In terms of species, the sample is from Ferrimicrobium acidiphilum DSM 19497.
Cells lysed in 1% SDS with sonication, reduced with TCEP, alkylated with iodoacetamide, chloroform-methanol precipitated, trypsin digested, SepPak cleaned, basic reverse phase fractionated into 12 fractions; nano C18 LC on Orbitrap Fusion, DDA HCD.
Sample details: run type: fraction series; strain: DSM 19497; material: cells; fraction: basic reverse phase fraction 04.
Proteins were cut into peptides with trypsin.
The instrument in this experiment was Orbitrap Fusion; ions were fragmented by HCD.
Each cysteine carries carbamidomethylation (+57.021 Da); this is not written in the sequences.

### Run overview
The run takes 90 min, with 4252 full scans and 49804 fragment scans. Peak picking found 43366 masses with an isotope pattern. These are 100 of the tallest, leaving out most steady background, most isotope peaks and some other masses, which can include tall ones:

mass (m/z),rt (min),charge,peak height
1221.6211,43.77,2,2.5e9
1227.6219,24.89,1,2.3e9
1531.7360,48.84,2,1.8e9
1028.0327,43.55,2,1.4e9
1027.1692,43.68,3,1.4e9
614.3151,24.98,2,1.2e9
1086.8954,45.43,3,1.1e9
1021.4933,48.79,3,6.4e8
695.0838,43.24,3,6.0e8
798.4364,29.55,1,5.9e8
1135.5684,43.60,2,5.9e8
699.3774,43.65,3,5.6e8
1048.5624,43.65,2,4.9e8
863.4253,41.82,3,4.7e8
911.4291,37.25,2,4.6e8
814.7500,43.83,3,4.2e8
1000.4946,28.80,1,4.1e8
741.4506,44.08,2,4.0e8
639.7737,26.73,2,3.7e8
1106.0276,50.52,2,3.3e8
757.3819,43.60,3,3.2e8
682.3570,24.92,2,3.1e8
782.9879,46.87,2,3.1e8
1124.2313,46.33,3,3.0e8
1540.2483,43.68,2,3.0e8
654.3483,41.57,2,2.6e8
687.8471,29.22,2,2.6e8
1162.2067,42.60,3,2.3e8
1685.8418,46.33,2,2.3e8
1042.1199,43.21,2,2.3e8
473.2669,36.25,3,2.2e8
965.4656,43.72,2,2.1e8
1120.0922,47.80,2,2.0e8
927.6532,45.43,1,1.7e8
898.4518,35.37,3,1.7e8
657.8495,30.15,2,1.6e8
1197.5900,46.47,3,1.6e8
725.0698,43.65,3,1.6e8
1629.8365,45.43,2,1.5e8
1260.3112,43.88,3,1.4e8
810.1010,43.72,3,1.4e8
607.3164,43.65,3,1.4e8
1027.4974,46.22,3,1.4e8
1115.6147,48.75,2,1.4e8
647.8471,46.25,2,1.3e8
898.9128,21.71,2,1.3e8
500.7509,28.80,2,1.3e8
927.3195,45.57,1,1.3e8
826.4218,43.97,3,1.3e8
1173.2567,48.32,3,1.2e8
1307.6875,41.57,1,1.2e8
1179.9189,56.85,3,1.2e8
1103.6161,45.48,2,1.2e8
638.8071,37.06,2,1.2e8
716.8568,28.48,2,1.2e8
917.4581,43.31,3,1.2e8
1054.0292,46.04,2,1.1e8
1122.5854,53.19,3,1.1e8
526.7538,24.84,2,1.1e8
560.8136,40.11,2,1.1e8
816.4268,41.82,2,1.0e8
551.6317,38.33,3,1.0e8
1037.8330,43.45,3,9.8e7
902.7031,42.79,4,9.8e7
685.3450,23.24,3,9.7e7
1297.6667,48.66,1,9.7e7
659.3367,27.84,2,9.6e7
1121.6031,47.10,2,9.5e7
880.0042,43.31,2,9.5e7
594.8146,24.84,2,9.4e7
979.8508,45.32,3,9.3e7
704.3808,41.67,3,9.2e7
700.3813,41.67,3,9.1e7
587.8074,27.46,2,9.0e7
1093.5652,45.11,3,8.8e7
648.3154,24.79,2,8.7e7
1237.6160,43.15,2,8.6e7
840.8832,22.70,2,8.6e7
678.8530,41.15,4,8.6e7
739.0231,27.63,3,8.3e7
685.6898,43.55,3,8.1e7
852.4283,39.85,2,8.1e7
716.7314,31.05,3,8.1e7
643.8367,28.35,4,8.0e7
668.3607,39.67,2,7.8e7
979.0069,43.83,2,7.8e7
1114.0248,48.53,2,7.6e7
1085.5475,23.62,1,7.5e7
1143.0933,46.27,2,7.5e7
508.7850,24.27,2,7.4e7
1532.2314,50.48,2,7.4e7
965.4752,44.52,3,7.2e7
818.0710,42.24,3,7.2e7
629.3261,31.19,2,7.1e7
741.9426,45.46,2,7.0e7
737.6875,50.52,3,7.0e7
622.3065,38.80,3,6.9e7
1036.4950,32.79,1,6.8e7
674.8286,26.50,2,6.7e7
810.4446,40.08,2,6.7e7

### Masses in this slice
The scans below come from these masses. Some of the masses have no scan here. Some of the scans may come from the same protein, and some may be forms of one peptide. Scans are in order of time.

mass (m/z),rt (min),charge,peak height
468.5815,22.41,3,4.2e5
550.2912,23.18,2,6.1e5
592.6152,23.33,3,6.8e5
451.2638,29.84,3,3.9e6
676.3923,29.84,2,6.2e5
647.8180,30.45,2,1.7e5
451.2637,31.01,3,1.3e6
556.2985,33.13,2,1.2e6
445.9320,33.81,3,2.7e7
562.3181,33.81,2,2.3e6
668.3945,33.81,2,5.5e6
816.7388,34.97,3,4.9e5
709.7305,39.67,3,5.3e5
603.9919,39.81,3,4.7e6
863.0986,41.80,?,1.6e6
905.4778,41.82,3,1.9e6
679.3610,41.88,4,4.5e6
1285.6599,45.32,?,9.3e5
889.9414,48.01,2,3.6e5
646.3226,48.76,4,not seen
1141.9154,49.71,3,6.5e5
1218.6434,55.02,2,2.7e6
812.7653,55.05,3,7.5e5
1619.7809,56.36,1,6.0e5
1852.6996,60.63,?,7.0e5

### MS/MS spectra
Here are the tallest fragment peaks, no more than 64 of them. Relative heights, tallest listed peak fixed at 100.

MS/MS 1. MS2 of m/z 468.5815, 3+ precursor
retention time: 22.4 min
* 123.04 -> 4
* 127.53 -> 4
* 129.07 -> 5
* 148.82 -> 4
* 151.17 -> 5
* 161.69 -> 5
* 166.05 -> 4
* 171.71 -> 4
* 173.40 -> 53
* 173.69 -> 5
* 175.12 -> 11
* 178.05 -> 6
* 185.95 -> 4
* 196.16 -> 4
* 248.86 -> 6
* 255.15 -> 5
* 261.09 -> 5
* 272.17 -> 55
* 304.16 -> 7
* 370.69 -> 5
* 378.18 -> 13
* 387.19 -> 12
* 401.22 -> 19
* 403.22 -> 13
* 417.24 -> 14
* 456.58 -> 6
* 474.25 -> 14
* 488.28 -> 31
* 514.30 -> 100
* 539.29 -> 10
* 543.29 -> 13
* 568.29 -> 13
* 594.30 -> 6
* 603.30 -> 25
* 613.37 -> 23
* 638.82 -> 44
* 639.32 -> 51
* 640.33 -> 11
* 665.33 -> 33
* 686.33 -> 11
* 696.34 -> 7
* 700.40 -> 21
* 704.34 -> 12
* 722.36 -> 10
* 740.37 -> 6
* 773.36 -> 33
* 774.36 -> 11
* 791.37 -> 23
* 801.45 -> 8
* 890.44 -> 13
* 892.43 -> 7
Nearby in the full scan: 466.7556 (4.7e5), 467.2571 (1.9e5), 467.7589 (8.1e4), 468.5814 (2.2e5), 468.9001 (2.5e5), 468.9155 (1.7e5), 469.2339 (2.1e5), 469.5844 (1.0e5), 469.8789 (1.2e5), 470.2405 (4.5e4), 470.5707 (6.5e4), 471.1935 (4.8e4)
Assigned peaks:
175.12 y1 +R
272.17 y2 +P
401.22 y3 +E
514.30 y4 +I
613.37 y5 +V
700.40 y6 +S
801.45 y7 +T
403.22 b3 +RM[+15.9949]V
474.25 b4 +A
603.30 b5 +E
704.34 b6 +T
791.37 b7 +S
890.44 b8 +V
255.15 y2-NH3
539.29 b5-CH4SO
686.33 b6-H2O
773.36 b7-H2O
774.36 b7-NH3
387.19 b7-H2O²⁺
Call: RM[+15.9949]VAETSVIEPR (near certain)
Source protein: NADH-quinone oxidoreductase subunit J (nuoJ, A0A0D8FWL4)

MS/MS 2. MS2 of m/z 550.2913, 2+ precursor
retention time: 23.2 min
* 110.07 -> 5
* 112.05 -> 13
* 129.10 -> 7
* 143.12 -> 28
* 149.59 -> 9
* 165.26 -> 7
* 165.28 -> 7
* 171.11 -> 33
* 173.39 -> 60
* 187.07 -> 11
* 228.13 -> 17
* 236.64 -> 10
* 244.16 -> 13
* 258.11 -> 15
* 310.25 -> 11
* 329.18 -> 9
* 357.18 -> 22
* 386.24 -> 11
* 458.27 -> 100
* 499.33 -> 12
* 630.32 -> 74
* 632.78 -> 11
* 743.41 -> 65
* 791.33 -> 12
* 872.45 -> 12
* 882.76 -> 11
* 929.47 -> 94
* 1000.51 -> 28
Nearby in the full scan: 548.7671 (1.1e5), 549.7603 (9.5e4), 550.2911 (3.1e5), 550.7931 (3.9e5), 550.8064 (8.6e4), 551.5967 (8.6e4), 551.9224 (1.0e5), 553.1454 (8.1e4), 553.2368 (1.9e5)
Assigned peaks:
458.27 y4
630.32 y6 +GD
743.41 y7 +I
872.45 y8 +Q[+0.9840]
929.47 y9 +G
1000.51 y10 +A
171.11 b2 +VA
228.13 b3 +G
357.18 b4 +Q[+0.9840]
143.12 a2
329.18 a4
187.07 int(GQ[+0.9840])
258.11 int(AGQ[+0.9840])
Call: VAGQ[+0.9840]IGDPSVR (near certain)
Source protein: Carbon monoxide dehydrogenase medium chain (cutM1, A0A0D8FX23)

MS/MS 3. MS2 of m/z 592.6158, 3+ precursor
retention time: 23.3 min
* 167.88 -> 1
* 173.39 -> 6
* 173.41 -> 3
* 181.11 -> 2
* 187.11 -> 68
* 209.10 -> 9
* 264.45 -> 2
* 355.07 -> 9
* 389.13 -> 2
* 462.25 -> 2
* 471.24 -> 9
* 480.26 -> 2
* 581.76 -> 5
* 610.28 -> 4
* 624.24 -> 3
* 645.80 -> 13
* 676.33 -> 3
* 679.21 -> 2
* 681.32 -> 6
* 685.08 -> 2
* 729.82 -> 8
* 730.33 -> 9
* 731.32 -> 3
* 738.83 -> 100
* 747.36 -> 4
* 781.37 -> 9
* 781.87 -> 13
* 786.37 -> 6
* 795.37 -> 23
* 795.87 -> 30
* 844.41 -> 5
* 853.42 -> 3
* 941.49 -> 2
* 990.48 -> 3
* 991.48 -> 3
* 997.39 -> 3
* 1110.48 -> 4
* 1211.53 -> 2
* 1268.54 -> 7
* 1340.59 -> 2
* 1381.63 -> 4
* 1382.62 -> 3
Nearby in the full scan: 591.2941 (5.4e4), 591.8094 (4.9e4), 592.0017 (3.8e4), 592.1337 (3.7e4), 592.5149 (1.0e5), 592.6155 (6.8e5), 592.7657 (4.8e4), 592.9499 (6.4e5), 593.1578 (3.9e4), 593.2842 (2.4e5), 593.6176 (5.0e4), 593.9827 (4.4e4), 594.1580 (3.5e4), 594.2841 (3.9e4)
Assigned peaks:
187.11 y2 +PA
786.37 y9
209.10 b2 +HA
480.26 b5 +GTI
853.42 b10
990.48 b11 +H
581.76 b13²⁺ +GD
610.28 b14²⁺ +G
645.80 b15²⁺ +A
681.32 b16²⁺ +A
738.83 b17²⁺ +D
795.37 b18²⁺ +L
462.25 b5-H2O
729.82 b17-H2O²⁺
181.11 a2
730.33 b17-H2O²⁺ 13C
795.87 b18²⁺ 13C
991.48 b11 13C
Call: HAGTIGGSTAHGDGAADLPA (near certain)
Source protein: Carbon monoxide dehydrogenase medium chain (cutM1, A0A0D8FX23)

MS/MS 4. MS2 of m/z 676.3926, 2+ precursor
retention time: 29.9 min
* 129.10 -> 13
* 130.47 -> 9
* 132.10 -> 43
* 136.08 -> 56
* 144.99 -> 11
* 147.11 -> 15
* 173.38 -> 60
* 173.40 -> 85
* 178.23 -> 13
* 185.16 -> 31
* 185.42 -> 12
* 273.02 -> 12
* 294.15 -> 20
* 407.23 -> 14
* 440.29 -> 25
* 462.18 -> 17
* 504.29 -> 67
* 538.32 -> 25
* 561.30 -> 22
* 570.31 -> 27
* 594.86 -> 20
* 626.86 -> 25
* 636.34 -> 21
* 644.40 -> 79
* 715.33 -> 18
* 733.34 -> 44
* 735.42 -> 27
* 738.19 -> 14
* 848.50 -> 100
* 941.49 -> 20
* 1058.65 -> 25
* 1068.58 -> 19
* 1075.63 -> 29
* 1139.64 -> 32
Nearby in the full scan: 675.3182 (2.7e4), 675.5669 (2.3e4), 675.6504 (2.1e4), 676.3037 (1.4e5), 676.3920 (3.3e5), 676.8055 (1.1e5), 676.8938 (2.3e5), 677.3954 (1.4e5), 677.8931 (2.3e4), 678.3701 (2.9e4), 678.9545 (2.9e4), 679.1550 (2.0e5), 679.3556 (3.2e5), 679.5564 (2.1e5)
Assigned peaks:
147.11 y1 +K
294.15 y2 +M[+15.9949]
407.23 y3 +L
504.29 y4 +P
1068.58 y10
1139.64 y11 +A
570.31 y11²⁺
626.86 y12²⁺ +L
735.42 b8
848.50 b9 +I
1058.65 b11 +PL
129.10 y1-H2O
440.29 y4-CH4SO
1075.63 y11-CH4SO
538.32 y11-CH4SO²⁺
561.30 y11-H2O²⁺
185.16 a2
644.40 p-CH4SO²⁺
Call: VLAGGHSLIPLM[+15.9949]K (near certain)
Source protein: Carbon monoxide dehydrogenase medium chain (cutM1, A0A0D8FX23)

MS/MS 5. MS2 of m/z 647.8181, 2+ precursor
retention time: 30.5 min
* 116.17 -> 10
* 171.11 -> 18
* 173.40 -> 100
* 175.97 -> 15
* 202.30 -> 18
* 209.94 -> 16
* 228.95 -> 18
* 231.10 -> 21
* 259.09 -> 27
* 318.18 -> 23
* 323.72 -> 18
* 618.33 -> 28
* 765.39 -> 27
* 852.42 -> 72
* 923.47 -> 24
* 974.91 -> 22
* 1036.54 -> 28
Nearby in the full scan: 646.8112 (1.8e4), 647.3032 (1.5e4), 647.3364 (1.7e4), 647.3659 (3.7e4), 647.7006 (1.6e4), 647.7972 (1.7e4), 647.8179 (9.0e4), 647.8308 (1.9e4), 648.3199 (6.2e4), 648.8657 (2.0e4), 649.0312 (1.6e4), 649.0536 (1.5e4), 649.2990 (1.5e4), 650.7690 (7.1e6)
Assigned peaks:
765.39 y7
852.42 y8 +S
1036.54 y10 +LA
259.09 b2 +EE
231.10 a2
Call: EELASFAGDTVR (very likely)
Source protein: NADH-quinone oxidoreductase subunit J (nuoJ, A0A0D8FWL4)

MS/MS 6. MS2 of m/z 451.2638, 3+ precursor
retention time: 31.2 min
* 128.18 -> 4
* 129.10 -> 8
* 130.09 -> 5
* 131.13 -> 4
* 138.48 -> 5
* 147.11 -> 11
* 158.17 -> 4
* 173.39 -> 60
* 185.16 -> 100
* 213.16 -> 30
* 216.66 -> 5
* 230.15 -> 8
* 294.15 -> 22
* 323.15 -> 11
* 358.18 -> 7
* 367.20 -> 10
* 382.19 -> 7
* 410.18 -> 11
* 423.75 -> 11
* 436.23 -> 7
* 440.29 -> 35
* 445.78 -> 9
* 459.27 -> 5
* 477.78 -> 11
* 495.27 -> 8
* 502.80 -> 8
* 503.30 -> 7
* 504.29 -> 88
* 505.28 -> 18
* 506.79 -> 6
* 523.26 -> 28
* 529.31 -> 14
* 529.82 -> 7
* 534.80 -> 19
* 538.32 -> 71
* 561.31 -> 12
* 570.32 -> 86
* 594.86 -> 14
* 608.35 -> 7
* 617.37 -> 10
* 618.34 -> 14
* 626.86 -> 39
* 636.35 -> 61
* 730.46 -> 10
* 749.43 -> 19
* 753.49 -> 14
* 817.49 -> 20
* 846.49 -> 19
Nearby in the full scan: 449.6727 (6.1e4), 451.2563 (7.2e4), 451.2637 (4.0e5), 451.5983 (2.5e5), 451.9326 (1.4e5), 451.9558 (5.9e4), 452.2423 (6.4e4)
Same neutral mass as scan 4, at another charge. The peaks in common include scan 4's y1, y2, y4, y11²⁺ and y12²⁺.
Assigned peaks:
147.11 y1 +K
294.15 y2 +M[+15.9949]
504.29 y4 +PL
617.37 y5 +I
730.46 y6 +L
817.49 y7 +S
477.78 y8²⁺ +H
534.80 y10²⁺ +GG
570.32 y11²⁺ +A
626.86 y12²⁺ +L
213.16 b2 +VL
529.82 b11²⁺
129.10 y1-H2O
130.09 y1-NH3
230.15 y2-CH4SO
440.29 y4-CH4SO
753.49 y7-CH4SO
445.78 y8-CH4SO²⁺
502.80 y10-CH4SO²⁺
538.32 y11-CH4SO²⁺
561.31 y11-H2O²⁺
594.86 y12-CH4SO²⁺
618.34 y12-NH3²⁺
185.16 a2
323.15 int(AGGH)
358.18 int(PLM[+15.9949])
Call: VLAGGHSLIPLM[+15.9949]K (near certain)
Source protein: Carbon monoxide dehydrogenase medium chain (cutM1, A0A0D8FX23)

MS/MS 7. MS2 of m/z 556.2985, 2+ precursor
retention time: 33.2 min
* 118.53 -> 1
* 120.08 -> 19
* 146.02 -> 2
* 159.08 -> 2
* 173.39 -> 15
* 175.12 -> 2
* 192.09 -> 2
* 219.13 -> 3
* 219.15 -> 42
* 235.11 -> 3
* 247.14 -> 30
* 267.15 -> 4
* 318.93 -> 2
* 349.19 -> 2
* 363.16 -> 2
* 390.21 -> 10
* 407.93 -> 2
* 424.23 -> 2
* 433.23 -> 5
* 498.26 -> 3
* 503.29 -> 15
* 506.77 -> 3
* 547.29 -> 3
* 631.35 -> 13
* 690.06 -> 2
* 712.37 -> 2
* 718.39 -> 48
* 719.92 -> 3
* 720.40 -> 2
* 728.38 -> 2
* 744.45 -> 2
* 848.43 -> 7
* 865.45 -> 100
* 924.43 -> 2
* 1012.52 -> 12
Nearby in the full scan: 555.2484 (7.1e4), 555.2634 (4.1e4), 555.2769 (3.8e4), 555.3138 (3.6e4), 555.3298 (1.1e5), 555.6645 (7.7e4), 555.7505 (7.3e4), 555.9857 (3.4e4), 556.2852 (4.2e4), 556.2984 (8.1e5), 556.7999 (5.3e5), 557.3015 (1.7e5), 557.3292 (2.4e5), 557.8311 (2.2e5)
Assigned peaks:
175.12 y1 +R
390.21 y3 +TN
503.29 y4 +L
631.35 y5 +Q
718.39 y6 +S
865.45 y7 +F
433.23 y7²⁺
1012.52 y8 +F
506.77 y8²⁺
247.14 b2 +VF
848.43 y7-NH3
424.23 y7-H2O²⁺
219.15 a2
547.29 p-H2O²⁺
235.11 int(FS)
363.16 int(FSQ)
120.08 immonium F
Call: VFFSQLTNR (near certain)
Source protein: Toxin-antitoxin system protein (FEAC_08840, A0A0D8FVZ8)

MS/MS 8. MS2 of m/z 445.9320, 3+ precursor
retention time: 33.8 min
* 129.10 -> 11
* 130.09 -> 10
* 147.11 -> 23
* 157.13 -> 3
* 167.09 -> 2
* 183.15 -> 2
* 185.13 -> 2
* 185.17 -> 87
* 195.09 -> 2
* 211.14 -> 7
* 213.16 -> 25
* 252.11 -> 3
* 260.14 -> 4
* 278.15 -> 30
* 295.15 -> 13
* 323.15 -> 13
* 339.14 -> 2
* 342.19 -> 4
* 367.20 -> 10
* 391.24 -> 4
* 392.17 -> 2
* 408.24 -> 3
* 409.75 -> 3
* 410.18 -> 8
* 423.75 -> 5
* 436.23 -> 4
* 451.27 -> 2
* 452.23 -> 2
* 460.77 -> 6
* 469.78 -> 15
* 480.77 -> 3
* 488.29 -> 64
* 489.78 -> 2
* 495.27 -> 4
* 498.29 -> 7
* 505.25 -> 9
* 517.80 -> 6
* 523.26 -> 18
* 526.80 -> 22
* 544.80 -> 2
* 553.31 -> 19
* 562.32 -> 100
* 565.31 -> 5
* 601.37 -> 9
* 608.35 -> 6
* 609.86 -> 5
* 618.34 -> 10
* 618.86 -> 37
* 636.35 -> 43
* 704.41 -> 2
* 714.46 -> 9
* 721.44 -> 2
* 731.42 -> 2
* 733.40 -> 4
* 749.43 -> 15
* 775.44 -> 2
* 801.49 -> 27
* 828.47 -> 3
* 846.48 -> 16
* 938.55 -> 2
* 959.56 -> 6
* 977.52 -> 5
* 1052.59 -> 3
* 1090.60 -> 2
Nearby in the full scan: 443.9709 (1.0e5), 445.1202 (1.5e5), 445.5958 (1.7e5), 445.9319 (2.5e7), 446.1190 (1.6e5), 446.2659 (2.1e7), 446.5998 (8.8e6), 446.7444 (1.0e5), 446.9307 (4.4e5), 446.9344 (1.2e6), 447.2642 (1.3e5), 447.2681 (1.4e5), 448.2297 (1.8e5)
Relative to scan 6, this peptide measures about 16.00 Da lighter. The peaks in common include that scan's b2 and y1. Moved by the same mass: scan 6's y2 to 278.15, y4 to 488.29, y5 to 601.37, y6 to 714.46, y7 to 801.49.
Assigned peaks:
147.11 y1 +K
278.15 y2 +M
391.24 y3 +L
488.29 y4 +P
601.37 y5 +I
714.46 y6 +L
801.49 y7 +S
938.55 y8 +H
469.78 y8²⁺
498.29 y9²⁺ +G
1052.59 y10 +G
526.80 y10²⁺
562.32 y11²⁺ +A
618.86 y12²⁺ +L
213.16 b2 +VL
129.10 y1-H2O
130.09 y1-NH3
260.14 y2-H2O
460.77 y8-H2O²⁺
517.80 y10-H2O²⁺
553.31 y11-H2O²⁺
609.86 y12-H2O²⁺
185.17 a2
157.13 int(LA-CO)
167.09 int(GH-CO)
183.15 int(IP-CO)
185.13 int(LA)
195.09 int(GH)
211.14 int(IP)
252.11 int(GGH)
323.15 int(AGGH)
339.14 int(GGHS)
342.19 int(PLM)
451.27 int(HSLI)
Call: VLAGGHSLIPLMK (near certain)
Source protein: Carbon monoxide dehydrogenase medium chain (cutM1, A0A0D8FX23)

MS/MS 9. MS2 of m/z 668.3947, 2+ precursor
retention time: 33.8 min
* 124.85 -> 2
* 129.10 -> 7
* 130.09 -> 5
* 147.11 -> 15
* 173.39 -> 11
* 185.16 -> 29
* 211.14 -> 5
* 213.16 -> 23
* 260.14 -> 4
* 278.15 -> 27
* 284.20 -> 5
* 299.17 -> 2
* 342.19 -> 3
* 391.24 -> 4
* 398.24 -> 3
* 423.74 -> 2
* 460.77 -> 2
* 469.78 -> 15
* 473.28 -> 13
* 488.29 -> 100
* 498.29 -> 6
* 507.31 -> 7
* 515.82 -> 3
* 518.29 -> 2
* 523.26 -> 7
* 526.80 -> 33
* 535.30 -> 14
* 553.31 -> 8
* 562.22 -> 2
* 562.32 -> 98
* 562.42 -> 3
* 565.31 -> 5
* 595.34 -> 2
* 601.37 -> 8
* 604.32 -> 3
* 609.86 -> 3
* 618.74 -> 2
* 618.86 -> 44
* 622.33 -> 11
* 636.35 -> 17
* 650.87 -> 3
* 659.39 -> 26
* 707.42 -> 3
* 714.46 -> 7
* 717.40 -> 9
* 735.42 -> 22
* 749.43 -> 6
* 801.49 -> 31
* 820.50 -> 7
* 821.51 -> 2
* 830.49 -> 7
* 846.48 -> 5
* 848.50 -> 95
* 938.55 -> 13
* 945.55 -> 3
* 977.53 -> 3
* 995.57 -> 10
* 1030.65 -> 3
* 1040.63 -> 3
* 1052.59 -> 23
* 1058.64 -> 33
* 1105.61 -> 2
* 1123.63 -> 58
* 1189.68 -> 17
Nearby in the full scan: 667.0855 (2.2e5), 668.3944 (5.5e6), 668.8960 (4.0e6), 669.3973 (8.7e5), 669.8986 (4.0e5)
The same neutral mass as scan 8, in a different charge state and at about the same time. Shared peaks include scan 8's y7, y8, y8²⁺, y9²⁺, y10, y10²⁺, y11²⁺ and y12²⁺.
Assigned peaks:
147.11 y1 +K
278.15 y2 +M
391.24 y3 +L
488.29 y4 +P
601.37 y5 +I
714.46 y6 +L
801.49 y7 +S
938.55 y8 +H
469.78 y8²⁺
995.57 y9 +G
498.29 y9²⁺
1052.59 y10 +G
526.80 y10²⁺
1123.63 y11 +A
562.32 y11²⁺
618.86 y12²⁺ +L
213.16 b2 +VL
284.20 b3 +A
398.24 b5 +GG
535.30 b6 +H
622.33 b7 +S
735.42 b8 +L
848.50 b9 +I
945.55 b10 +P
473.28 b10²⁺
1058.64 b11 +L
1189.68 b12 +M
595.34 b12²⁺
129.10 y1-H2O
130.09 y1-NH3
260.14 y2-H2O
460.77 y8-H2O²⁺
518.29 y10-NH3²⁺
1105.61 y11-H2O
553.31 y11-H2O²⁺
609.86 y12-H2O²⁺
604.32 b7-H2O
717.40 b8-H2O
830.49 b9-H2O
1040.63 b11-H2O
185.16 a2
507.31 a6
707.42 a8
820.50 a9
659.39 p-H2O²⁺
211.14 int(IP)
299.17 int(LAGG)
342.19 int(PLM)
Call: VLAGGHSLIPLMK (near certain)
Source protein: Carbon monoxide dehydrogenase medium chain (cutM1, A0A0D8FX23)

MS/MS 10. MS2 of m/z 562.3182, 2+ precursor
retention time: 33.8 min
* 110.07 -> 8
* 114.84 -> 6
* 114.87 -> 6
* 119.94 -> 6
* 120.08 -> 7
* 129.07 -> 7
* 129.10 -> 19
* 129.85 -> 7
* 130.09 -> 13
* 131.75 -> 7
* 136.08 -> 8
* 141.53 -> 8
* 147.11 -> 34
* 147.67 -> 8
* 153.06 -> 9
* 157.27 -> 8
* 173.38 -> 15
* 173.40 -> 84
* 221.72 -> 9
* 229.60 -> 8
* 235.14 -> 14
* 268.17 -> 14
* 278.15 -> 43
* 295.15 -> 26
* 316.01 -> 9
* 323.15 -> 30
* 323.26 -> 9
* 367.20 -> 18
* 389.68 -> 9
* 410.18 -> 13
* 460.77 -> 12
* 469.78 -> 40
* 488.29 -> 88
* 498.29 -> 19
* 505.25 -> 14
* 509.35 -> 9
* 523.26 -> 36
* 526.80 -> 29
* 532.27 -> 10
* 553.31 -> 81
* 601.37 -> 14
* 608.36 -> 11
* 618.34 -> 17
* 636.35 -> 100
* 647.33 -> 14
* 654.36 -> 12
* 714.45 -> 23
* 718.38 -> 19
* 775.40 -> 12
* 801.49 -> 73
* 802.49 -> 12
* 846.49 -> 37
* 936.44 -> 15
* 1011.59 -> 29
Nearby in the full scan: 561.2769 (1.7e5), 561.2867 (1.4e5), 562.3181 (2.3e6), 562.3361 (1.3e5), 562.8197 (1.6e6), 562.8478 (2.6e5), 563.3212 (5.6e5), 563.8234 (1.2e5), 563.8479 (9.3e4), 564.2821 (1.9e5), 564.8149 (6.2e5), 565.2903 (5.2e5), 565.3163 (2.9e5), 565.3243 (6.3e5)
Compared with scan 8, this peptide measures about 212.15 Da lighter. The two peak together, so the shorter may have broken off the longer in the ion source. Shared peaks include that scan's y2, y4, y5, y6, y7, y8²⁺, y9²⁺ and y10²⁺.
Assigned peaks:
147.11 y1 +K
278.15 y2 +M
488.29 y4 +PL
601.37 y5 +I
714.45 y6 +L
801.49 y7 +S
469.78 y8²⁺ +H
498.29 y9²⁺ +G
526.80 y10²⁺ +G
129.07 b2 +AG
323.15 b4 +GH
410.18 b5 +S
523.26 b6 +L
636.35 b7 +I
367.20 b8²⁺ +P
846.49 b9 +L
129.10 y1-H2O
130.09 y1-NH3
460.77 y8-H2O²⁺
505.25 b6-H2O
618.34 b7-H2O
295.15 a4
553.31 p-H2O²⁺
110.07 immonium H
Call: AGGHSLIPLMK (near certain)
Source protein: Carbon monoxide dehydrogenase medium chain (cutM1, A0A0D8FX23)

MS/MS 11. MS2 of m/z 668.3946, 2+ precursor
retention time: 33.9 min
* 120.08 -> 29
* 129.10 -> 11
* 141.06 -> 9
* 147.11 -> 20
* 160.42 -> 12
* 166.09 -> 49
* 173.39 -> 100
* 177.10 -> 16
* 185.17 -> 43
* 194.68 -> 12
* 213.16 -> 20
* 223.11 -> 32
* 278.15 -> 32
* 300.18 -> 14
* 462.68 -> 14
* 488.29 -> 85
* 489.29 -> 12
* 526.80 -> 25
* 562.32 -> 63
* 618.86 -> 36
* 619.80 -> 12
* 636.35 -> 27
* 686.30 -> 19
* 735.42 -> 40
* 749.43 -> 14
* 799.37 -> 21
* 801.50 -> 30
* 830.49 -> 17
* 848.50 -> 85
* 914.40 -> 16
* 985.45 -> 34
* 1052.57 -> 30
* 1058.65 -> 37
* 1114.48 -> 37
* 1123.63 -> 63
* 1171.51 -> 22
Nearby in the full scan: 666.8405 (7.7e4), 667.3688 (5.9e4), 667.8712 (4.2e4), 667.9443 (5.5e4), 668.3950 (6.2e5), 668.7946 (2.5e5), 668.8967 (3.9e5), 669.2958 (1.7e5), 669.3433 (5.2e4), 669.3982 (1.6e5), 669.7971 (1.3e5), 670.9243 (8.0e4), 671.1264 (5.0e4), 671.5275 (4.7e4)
The same precursor as scan 9 and at about the same time. Recurring here: scan 9's y1, y2, y4, y7, y10²⁺, y11, y11²⁺ and y12²⁺.
Assigned peaks:
147.11 y1 +K
278.15 y2 +M
488.29 y4 +PL
801.50 y7 +SLI
526.80 y10²⁺ +GGH
1123.63 y11 +A
562.32 y11²⁺
618.86 y12²⁺ +L
213.16 b2 +VL
735.42 b8
848.50 b9 +I
1058.65 b11 +PL
129.10 y1-H2O
489.29 y9-H2O²⁺
830.49 b9-H2O
185.17 a2
Call: VLAGGHSLIPLMK (near certain)
Source protein: Carbon monoxide dehydrogenase medium chain (cutM1, A0A0D8FX23)

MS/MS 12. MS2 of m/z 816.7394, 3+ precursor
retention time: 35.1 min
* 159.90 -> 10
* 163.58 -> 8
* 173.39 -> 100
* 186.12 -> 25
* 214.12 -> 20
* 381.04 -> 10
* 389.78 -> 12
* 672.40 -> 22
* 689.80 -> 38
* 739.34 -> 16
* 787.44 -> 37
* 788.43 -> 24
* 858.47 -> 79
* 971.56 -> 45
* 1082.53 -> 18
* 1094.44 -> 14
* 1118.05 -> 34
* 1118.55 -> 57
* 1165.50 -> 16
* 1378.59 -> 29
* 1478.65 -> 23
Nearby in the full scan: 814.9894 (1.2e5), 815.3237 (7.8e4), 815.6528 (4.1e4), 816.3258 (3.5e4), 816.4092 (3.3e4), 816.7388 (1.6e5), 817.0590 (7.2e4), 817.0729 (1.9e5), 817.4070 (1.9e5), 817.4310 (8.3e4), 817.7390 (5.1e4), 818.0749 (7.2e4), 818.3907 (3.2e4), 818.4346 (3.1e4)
Assigned peaks:
672.40 y6
787.44 y7 +D
858.47 y8 +A
971.56 y9 +L
1082.53 y20²⁺
1118.05 y21²⁺ +A
214.12 b2 +NV
1378.59 b13
689.80 b13²⁺
739.34 b14²⁺ +V
186.12 a2
1118.55 y21²⁺ 13C
Call: NVAAGYRDTGDEEVLADAEVVVR (very likely)
Source protein: Carbon monoxide dehydrogenase large chain (cutL4, A0A0D8FQ56)

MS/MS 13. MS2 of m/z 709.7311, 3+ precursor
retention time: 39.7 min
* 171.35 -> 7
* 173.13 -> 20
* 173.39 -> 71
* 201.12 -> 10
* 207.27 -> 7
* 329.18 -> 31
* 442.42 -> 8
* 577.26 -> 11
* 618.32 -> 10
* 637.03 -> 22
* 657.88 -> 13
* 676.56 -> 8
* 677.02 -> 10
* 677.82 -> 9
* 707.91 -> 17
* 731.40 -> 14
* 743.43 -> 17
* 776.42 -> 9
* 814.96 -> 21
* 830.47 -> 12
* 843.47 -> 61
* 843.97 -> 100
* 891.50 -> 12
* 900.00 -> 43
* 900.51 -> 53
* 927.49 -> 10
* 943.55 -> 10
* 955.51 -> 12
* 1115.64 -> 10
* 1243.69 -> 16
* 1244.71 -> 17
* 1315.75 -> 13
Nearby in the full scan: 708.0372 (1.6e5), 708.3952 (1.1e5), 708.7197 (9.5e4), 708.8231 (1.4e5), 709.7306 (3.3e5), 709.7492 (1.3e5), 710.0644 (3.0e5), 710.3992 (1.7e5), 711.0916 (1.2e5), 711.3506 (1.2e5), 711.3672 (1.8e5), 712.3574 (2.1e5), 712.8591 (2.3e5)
Assigned peaks:
618.32 y5
731.40 y6 +L
830.47 y7 +V
943.55 y8 +I
1115.64 y10 +TA
1243.69 y12 +GA
657.88 y13²⁺ +A
814.96 y17²⁺
843.47 y18²⁺ +G
900.00 y19²⁺ +I
201.12 b2 +SL
329.18 b3 +Q
891.50 y19-NH3²⁺
955.51 y20-NH3²⁺
173.13 a2
843.97 y18²⁺ 13C
900.51 y19²⁺ 13C
1244.71 y12 13C
Call: SLQIGGSAVAGATAIVLDEARK (near certain)
Source protein: Carbon monoxide dehydrogenase large chain (cutL4, A0A0D8FQ56)

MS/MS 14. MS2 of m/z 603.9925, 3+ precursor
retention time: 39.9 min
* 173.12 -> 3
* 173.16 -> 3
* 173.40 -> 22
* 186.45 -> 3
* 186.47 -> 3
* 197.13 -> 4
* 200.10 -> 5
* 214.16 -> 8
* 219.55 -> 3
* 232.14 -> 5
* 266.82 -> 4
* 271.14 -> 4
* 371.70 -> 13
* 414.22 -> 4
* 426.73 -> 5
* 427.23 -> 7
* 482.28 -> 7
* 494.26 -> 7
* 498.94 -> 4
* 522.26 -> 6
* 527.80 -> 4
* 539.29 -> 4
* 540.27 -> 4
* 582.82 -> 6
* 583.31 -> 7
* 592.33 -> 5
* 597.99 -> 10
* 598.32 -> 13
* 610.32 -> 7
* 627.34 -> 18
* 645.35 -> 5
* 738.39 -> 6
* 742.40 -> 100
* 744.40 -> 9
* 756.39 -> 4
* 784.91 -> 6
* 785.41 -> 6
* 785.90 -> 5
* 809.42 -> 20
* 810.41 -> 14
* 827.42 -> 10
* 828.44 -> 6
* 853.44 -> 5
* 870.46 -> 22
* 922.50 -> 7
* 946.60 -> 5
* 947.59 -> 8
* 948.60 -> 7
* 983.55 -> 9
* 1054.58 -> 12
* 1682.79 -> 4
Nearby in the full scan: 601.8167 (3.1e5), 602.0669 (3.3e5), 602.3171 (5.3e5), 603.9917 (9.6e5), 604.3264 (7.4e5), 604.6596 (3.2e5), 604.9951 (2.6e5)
Assigned peaks:
232.14 y2 +GR
482.28 y4 +LH
645.35 y5 +Y
742.40 y6 +P
371.70 y6²⁺
870.46 y7 +Q
983.55 y8 +L
1054.58 y9 +A
527.80 y9²⁺
627.34 y11²⁺ +AQ
784.91 y14²⁺ +DSI
756.39 b7
827.42 b8 +A
853.44 y7-NH3
583.31 y10-NH3²⁺
540.27 b5-NH3
610.32 b6-H2O
738.39 b7-H2O
809.42 b8-H2O
810.41 b8-NH3
922.50 b9-H2O
214.16 a2
597.99 p-H2O³⁺
598.32 p-NH3³⁺
200.10 int(AQ)
271.14 int(AQA)
785.41 y14²⁺ 13C
Call: QLDSIAQALQPYLHGR (near certain)
Source protein: DSBA-like thioredoxin domain protein (FEAC_13840, A0A0D8FX86)

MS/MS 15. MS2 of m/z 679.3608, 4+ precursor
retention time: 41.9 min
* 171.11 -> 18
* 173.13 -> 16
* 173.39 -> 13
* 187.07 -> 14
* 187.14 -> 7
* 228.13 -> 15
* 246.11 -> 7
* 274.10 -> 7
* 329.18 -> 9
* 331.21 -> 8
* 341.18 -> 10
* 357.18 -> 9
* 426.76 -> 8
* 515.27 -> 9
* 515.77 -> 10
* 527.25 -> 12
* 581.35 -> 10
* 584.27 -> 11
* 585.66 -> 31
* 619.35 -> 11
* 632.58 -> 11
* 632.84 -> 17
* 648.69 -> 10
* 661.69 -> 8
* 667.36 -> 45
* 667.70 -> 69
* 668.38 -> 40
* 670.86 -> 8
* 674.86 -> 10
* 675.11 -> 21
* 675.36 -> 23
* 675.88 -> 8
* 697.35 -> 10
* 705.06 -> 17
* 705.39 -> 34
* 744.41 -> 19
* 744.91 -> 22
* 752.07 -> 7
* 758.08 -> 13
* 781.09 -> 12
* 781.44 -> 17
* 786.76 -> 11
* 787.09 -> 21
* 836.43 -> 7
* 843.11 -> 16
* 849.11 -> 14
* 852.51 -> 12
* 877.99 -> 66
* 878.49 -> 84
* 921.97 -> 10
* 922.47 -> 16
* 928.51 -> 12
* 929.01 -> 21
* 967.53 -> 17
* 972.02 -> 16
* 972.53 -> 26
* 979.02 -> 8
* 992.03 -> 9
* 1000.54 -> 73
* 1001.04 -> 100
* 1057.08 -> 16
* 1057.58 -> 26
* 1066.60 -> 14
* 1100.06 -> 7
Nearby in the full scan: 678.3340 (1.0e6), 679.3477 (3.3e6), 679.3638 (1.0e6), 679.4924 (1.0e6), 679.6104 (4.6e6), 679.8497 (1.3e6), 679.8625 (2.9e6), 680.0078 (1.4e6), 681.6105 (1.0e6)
Assigned peaks:
331.21 y3 +GVR
581.35 y5 +HL
852.51 y8 +ALS
426.76 y8²⁺
967.53 y9 +D
1066.60 y10 +V
675.88 y13²⁺ +NAV
744.41 y14²⁺ +H
877.99 y17²⁺ +PAV
585.66 y17³⁺
928.51 y18²⁺ +T
619.35 y18³⁺
972.02 y19²⁺ +S
1000.54 y20²⁺ +G
667.36 y20³⁺
1057.08 y21²⁺ +I
705.06 y21³⁺
786.76 y24³⁺ +SGT
171.11 b2 +GI
228.13 b3 +G
357.18 b4 +E
992.03 y20-NH3²⁺
584.27 b7-H2O
697.35 b8-H2O
329.18 a4
674.86 p-H2O⁴⁺
675.11 p-NH3⁴⁺
187.07 int(GE)
246.11 int(SGT)
274.10 int(GES)
667.70 y20³⁺ 13C
675.36 p-NH3⁴⁺ 13C
705.39 y21³⁺ 13C
744.91 y14²⁺ 13C
787.09 y24³⁺ 13C
878.49 y17²⁺ 13C
929.01 y18²⁺ 13C
972.53 y19²⁺ 13C
1001.04 y20²⁺ 13C
1057.58 y21²⁺ 13C
Call: GIGESGTIGSTPAVHNAVVDALSHLGVR (near certain)
Source protein: Carbon monoxide dehydrogenase large chain (cutL4, A0A0D8FQ56)

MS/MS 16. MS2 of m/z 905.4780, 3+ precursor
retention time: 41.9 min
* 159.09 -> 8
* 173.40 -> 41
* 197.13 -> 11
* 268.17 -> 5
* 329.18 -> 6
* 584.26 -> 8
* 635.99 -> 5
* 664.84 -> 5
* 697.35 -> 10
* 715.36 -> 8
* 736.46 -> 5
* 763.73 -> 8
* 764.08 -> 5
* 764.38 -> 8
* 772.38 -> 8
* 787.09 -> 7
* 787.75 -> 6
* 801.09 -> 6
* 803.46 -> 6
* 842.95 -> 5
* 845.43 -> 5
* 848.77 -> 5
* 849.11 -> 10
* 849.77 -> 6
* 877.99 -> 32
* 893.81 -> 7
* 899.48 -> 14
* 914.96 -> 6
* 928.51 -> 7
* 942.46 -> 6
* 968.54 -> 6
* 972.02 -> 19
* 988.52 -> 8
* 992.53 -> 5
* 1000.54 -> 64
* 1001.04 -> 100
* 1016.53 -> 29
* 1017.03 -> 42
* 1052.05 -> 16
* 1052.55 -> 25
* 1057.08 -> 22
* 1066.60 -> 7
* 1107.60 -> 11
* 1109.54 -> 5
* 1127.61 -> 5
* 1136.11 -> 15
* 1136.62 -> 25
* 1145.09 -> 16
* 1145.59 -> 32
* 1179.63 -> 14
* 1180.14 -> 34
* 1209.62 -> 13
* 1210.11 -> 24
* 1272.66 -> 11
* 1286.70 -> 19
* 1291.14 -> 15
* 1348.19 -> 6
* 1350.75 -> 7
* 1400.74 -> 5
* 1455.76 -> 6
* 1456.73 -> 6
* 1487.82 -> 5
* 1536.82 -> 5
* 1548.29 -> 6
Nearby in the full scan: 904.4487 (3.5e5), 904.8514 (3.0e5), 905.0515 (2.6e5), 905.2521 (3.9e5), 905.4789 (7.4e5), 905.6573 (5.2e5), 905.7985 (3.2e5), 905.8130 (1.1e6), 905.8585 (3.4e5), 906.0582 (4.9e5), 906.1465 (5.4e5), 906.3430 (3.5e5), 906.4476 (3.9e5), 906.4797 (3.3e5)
Same neutral mass as scan 15, at another charge and at about the same time. Recurring here: scan 15's y10, y17²⁺, y18²⁺, y19²⁺, y20²⁺ and y21²⁺.
Assigned peaks:
1066.60 y10
1350.75 y13 +NAV
1487.82 y14 +H
877.99 y17²⁺ +PAV
928.51 y18²⁺ +T
972.02 y19²⁺ +S
1000.54 y20²⁺ +G
1057.08 y21²⁺ +I
1107.60 y22²⁺ +T
1136.11 y23²⁺ +G
1179.63 y24²⁺ +S
1272.66 y26²⁺ +GE
848.77 y26³⁺
715.36 b8
772.38 b9 +G
1127.61 y23-NH3²⁺
584.26 b7-H2O
697.35 b8-H2O
942.46 b11-H2O
1209.62 b14-H2O
899.48 p-H2O³⁺
268.17 int(PAV)
329.18 int(GTIG)
849.11 y26³⁺ 13C
1001.04 y20²⁺ 13C
1136.62 y23²⁺ 13C
1180.14 y24²⁺ 13C
Call: GIGESGTIGSTPAVHNAVVDALSHLGVR (very likely)
Source protein: Carbon monoxide dehydrogenase large chain (cutL4, A0A0D8FQ56)

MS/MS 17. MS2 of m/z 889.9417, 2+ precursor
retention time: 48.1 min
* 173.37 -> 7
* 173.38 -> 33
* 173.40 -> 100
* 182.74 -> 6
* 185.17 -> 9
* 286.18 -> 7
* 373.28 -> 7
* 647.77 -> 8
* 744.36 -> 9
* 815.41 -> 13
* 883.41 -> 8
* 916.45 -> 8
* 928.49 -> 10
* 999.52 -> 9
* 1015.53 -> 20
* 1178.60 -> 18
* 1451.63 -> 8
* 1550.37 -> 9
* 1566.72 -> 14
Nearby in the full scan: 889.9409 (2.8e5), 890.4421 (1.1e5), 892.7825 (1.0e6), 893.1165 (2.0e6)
Assigned peaks:
744.36 y7
815.41 y8 +A
928.49 y9 +L
1015.53 y10 +S
1178.60 y11 +Y
1566.72 y14 +DSW
185.17 a2
Call: LVDSWYSLAGFALHEA (very likely)
Source protein: DSBA-like thioredoxin domain protein (FEAC_13840, A0A0D8FX86)

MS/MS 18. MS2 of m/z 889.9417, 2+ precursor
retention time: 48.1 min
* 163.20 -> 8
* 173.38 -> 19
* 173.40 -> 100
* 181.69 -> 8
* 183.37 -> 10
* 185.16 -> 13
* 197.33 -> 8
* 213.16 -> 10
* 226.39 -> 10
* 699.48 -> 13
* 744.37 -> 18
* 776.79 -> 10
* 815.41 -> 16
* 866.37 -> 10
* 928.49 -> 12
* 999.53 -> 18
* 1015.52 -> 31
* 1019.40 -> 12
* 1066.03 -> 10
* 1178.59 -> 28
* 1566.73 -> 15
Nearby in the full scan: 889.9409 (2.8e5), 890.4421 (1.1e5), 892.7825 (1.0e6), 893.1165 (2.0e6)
The same precursor as scan 17 and at about the same time. The peaks in common include scan 17's y7, y8, y9, y10, y11 and y14.
Assigned peaks:
744.37 y7
815.41 y8 +A
928.49 y9 +L
1015.52 y10 +S
1178.59 y11 +Y
1566.73 y14 +DSW
213.16 b2 +LV
185.16 a2
Call: LVDSWYSLAGFALHEA (very likely)
Source protein: DSBA-like thioredoxin domain protein (FEAC_13840, A0A0D8FX86)

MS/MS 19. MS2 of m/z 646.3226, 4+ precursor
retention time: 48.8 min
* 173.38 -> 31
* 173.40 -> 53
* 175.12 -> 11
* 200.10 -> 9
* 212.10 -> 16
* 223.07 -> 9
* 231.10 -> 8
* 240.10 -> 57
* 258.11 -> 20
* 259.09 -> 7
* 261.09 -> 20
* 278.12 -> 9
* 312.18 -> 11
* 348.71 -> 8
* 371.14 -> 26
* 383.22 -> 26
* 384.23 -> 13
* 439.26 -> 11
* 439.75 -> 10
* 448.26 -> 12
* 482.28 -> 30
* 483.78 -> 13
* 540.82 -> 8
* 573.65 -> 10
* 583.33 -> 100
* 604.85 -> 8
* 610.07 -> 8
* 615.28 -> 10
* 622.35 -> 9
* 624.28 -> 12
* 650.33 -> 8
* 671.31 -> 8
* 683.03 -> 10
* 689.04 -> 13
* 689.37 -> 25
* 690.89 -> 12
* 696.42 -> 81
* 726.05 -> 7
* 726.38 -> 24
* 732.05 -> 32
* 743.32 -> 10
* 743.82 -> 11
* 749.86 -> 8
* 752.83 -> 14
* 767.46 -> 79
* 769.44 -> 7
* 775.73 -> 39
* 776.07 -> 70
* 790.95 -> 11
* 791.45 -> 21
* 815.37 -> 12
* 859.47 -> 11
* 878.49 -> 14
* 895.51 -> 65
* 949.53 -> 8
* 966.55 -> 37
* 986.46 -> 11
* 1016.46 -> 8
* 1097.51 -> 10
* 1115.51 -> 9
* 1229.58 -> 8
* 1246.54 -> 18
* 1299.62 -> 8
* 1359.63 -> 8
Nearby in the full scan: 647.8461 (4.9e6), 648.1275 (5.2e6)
Assigned peaks:
175.12 y1 +R
312.18 y2 +H
383.22 y3 +A
482.28 y4 +V
583.33 y5 +T
696.42 y6 +L
348.71 y6²⁺
767.46 y7 +A
384.23 y7²⁺
895.51 y8 +Q
448.26 y8²⁺
966.55 y9 +A
483.78 y9²⁺
690.89 y13²⁺
790.95 y15²⁺ +SL
859.47 y16²⁺ +H
622.35 y17³⁺ +F
689.04 y19³⁺ +EA
732.05 y20³⁺ +E
775.73 y21³⁺ +M
258.11 b2 +EQ
878.49 y8-NH3
439.26 y8-H2O²⁺
439.75 y8-NH3²⁺
949.53 y9-NH3
240.10 b2-H2O
371.14 b3-H2O
743.32 b13-H2O²⁺
743.82 b13-NH3²⁺
200.10 int(AQ)
231.10 int(TE)
261.09 int(ME)
689.37 y19³⁺ 13C
776.07 y21³⁺ 13C
791.45 y15²⁺ 13C
Call: EQMEEAFHSLATELAQALTVAHR (near certain)
Source protein: Histidinol dehydrogenase (hisD, A0A0D8FRQ7)

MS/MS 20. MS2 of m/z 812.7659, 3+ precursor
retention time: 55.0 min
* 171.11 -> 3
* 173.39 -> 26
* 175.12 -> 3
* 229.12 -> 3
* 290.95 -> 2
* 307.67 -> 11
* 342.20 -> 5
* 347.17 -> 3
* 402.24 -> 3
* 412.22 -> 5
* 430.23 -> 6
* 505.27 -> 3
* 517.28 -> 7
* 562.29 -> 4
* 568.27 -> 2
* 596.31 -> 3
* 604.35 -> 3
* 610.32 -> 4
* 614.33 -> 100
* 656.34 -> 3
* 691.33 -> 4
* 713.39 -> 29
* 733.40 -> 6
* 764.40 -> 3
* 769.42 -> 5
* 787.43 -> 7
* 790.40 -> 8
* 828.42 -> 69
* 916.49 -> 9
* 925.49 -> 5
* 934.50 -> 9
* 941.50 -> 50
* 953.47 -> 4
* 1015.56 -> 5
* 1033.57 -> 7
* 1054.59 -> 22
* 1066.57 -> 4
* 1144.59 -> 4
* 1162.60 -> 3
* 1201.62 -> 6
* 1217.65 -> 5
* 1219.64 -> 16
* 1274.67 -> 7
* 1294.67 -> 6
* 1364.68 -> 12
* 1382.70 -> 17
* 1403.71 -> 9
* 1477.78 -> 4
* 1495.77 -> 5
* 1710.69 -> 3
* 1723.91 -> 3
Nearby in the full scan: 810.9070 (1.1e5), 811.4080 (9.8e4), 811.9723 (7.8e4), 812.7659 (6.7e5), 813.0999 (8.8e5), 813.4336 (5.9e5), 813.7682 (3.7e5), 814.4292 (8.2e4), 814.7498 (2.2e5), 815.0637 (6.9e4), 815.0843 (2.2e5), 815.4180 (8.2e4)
Assigned peaks:
175.12 y1 +R
347.17 y3 +GD
517.28 y5 +GL
614.33 y6 +P
307.67 y6²⁺
713.39 y7 +V
828.42 y8 +D
941.50 y9 +L
1054.59 y10 +L
1217.65 y11 +Y
1274.67 y12 +G
1403.71 y13 +E
171.11 b2 +VA
430.23 b5 +TGT
787.43 b8 +PFL
934.50 b9 +F
1033.57 b10 +V
1162.60 b11 +E
1219.64 b12 +G
1382.70 b13 +Y
1495.77 b14 +L
1723.91 b16 +LD
596.31 y6-H2O
412.22 b5-H2O
656.34 b7-H2O
769.42 b8-H2O
916.49 b9-H2O
1015.56 b10-H2O
1144.59 b11-H2O
1201.62 b12-H2O
1364.68 b13-H2O
1477.78 b14-H2O
402.24 a5
229.12 int(VE)
342.20 int(LLD)
604.35 int(PFLFV)
733.40 int(PFLFVE)
Call: VATGTPFLFVEGYLLDVPGLGDR (near certain)
Source protein: Putative sugar kinase YdjH (ydjH, A0A0D8FYT1)

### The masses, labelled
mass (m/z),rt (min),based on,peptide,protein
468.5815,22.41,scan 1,RM[+15.9949]VAETSVIEPR,nuoJ
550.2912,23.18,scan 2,VAGQ[+0.9840]IGDPSVR,cutM1
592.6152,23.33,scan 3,HAGTIGGSTAHGDGAADLPA,cutM1
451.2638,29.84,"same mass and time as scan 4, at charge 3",VLAGGHSLIPLM[+15.9949]K,cutM1
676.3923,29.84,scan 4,VLAGGHSLIPLM[+15.9949]K,cutM1
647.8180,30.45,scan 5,EELASFAGDTVR,nuoJ
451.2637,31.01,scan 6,VLAGGHSLIPLM[+15.9949]K,cutM1
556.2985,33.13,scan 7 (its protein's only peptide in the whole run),VFFSQLTNR,Toxin-antitoxin system protein (A0A0D8FVZ8) (rests on one peptide)
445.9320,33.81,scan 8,VLAGGHSLIPLMK,cutM1
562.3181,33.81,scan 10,AGGHSLIPLMK,cutM1
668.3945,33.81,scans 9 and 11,VLAGGHSLIPLMK,cutM1
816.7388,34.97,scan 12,NVAAGYRDTGDEEVLADAEVVVR,cutL4
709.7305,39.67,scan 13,SLQIGGSAVAGATAIVLDEARK,cutL4
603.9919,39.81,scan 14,QLDSIAQALQPYLHGR,DSBA-like thioredoxin domain protein (A0A0D8FX86)
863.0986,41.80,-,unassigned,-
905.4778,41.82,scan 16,GIGESGTIGSTPAVHNAVVDALSHLGVR,cutL4
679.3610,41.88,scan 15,GIGESGTIGSTPAVHNAVVDALSHLGVR,cutL4
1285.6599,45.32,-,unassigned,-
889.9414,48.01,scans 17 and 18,LVDSWYSLAGFALHEA,DSBA-like thioredoxin domain protein (A0A0D8FX86)
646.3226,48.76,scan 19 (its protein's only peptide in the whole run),EQMEEAFHSLATELAQALTVAHR,hisD (rests on one peptide)
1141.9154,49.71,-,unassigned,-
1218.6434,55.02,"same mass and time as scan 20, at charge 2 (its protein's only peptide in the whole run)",VATGTPFLFVEGYLLDVPGLGDR,ydjH (rests on one peptide)
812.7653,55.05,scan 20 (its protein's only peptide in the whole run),VATGTPFLFVEGYLLDVPGLGDR,ydjH (rests on one peptide)
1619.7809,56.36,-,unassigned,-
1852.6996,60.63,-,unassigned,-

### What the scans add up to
- Scans 1 and 5: 2 peptides of NADH-quinone oxidoreductase subunit J (nuoJ, A0A0D8FWL4). These scans cover residues 89-100 and 175-186 of its 196 residues.
- Scans 2, 3, 4, 6, 8, 9, 10 and 11: 4 peptides of Carbon monoxide dehydrogenase medium chain (cutM1, A0A0D8FX23). These scans cover residues 29-41 and 96-126 of its 270 residues.
- Scans 12, 13, 15 and 16: 3 peptides of Carbon monoxide dehydrogenase large chain (cutL4, A0A0D8FQ56). These scans cover residues 153-175, 528-549 and 712-739 of its 792 residues.
- Scans 14, 17 and 18: 2 peptides of DSBA-like thioredoxin domain protein (FEAC_13840, A0A0D8FX86). These scans cover residues 103-118 and 222-237 of its 268 residues.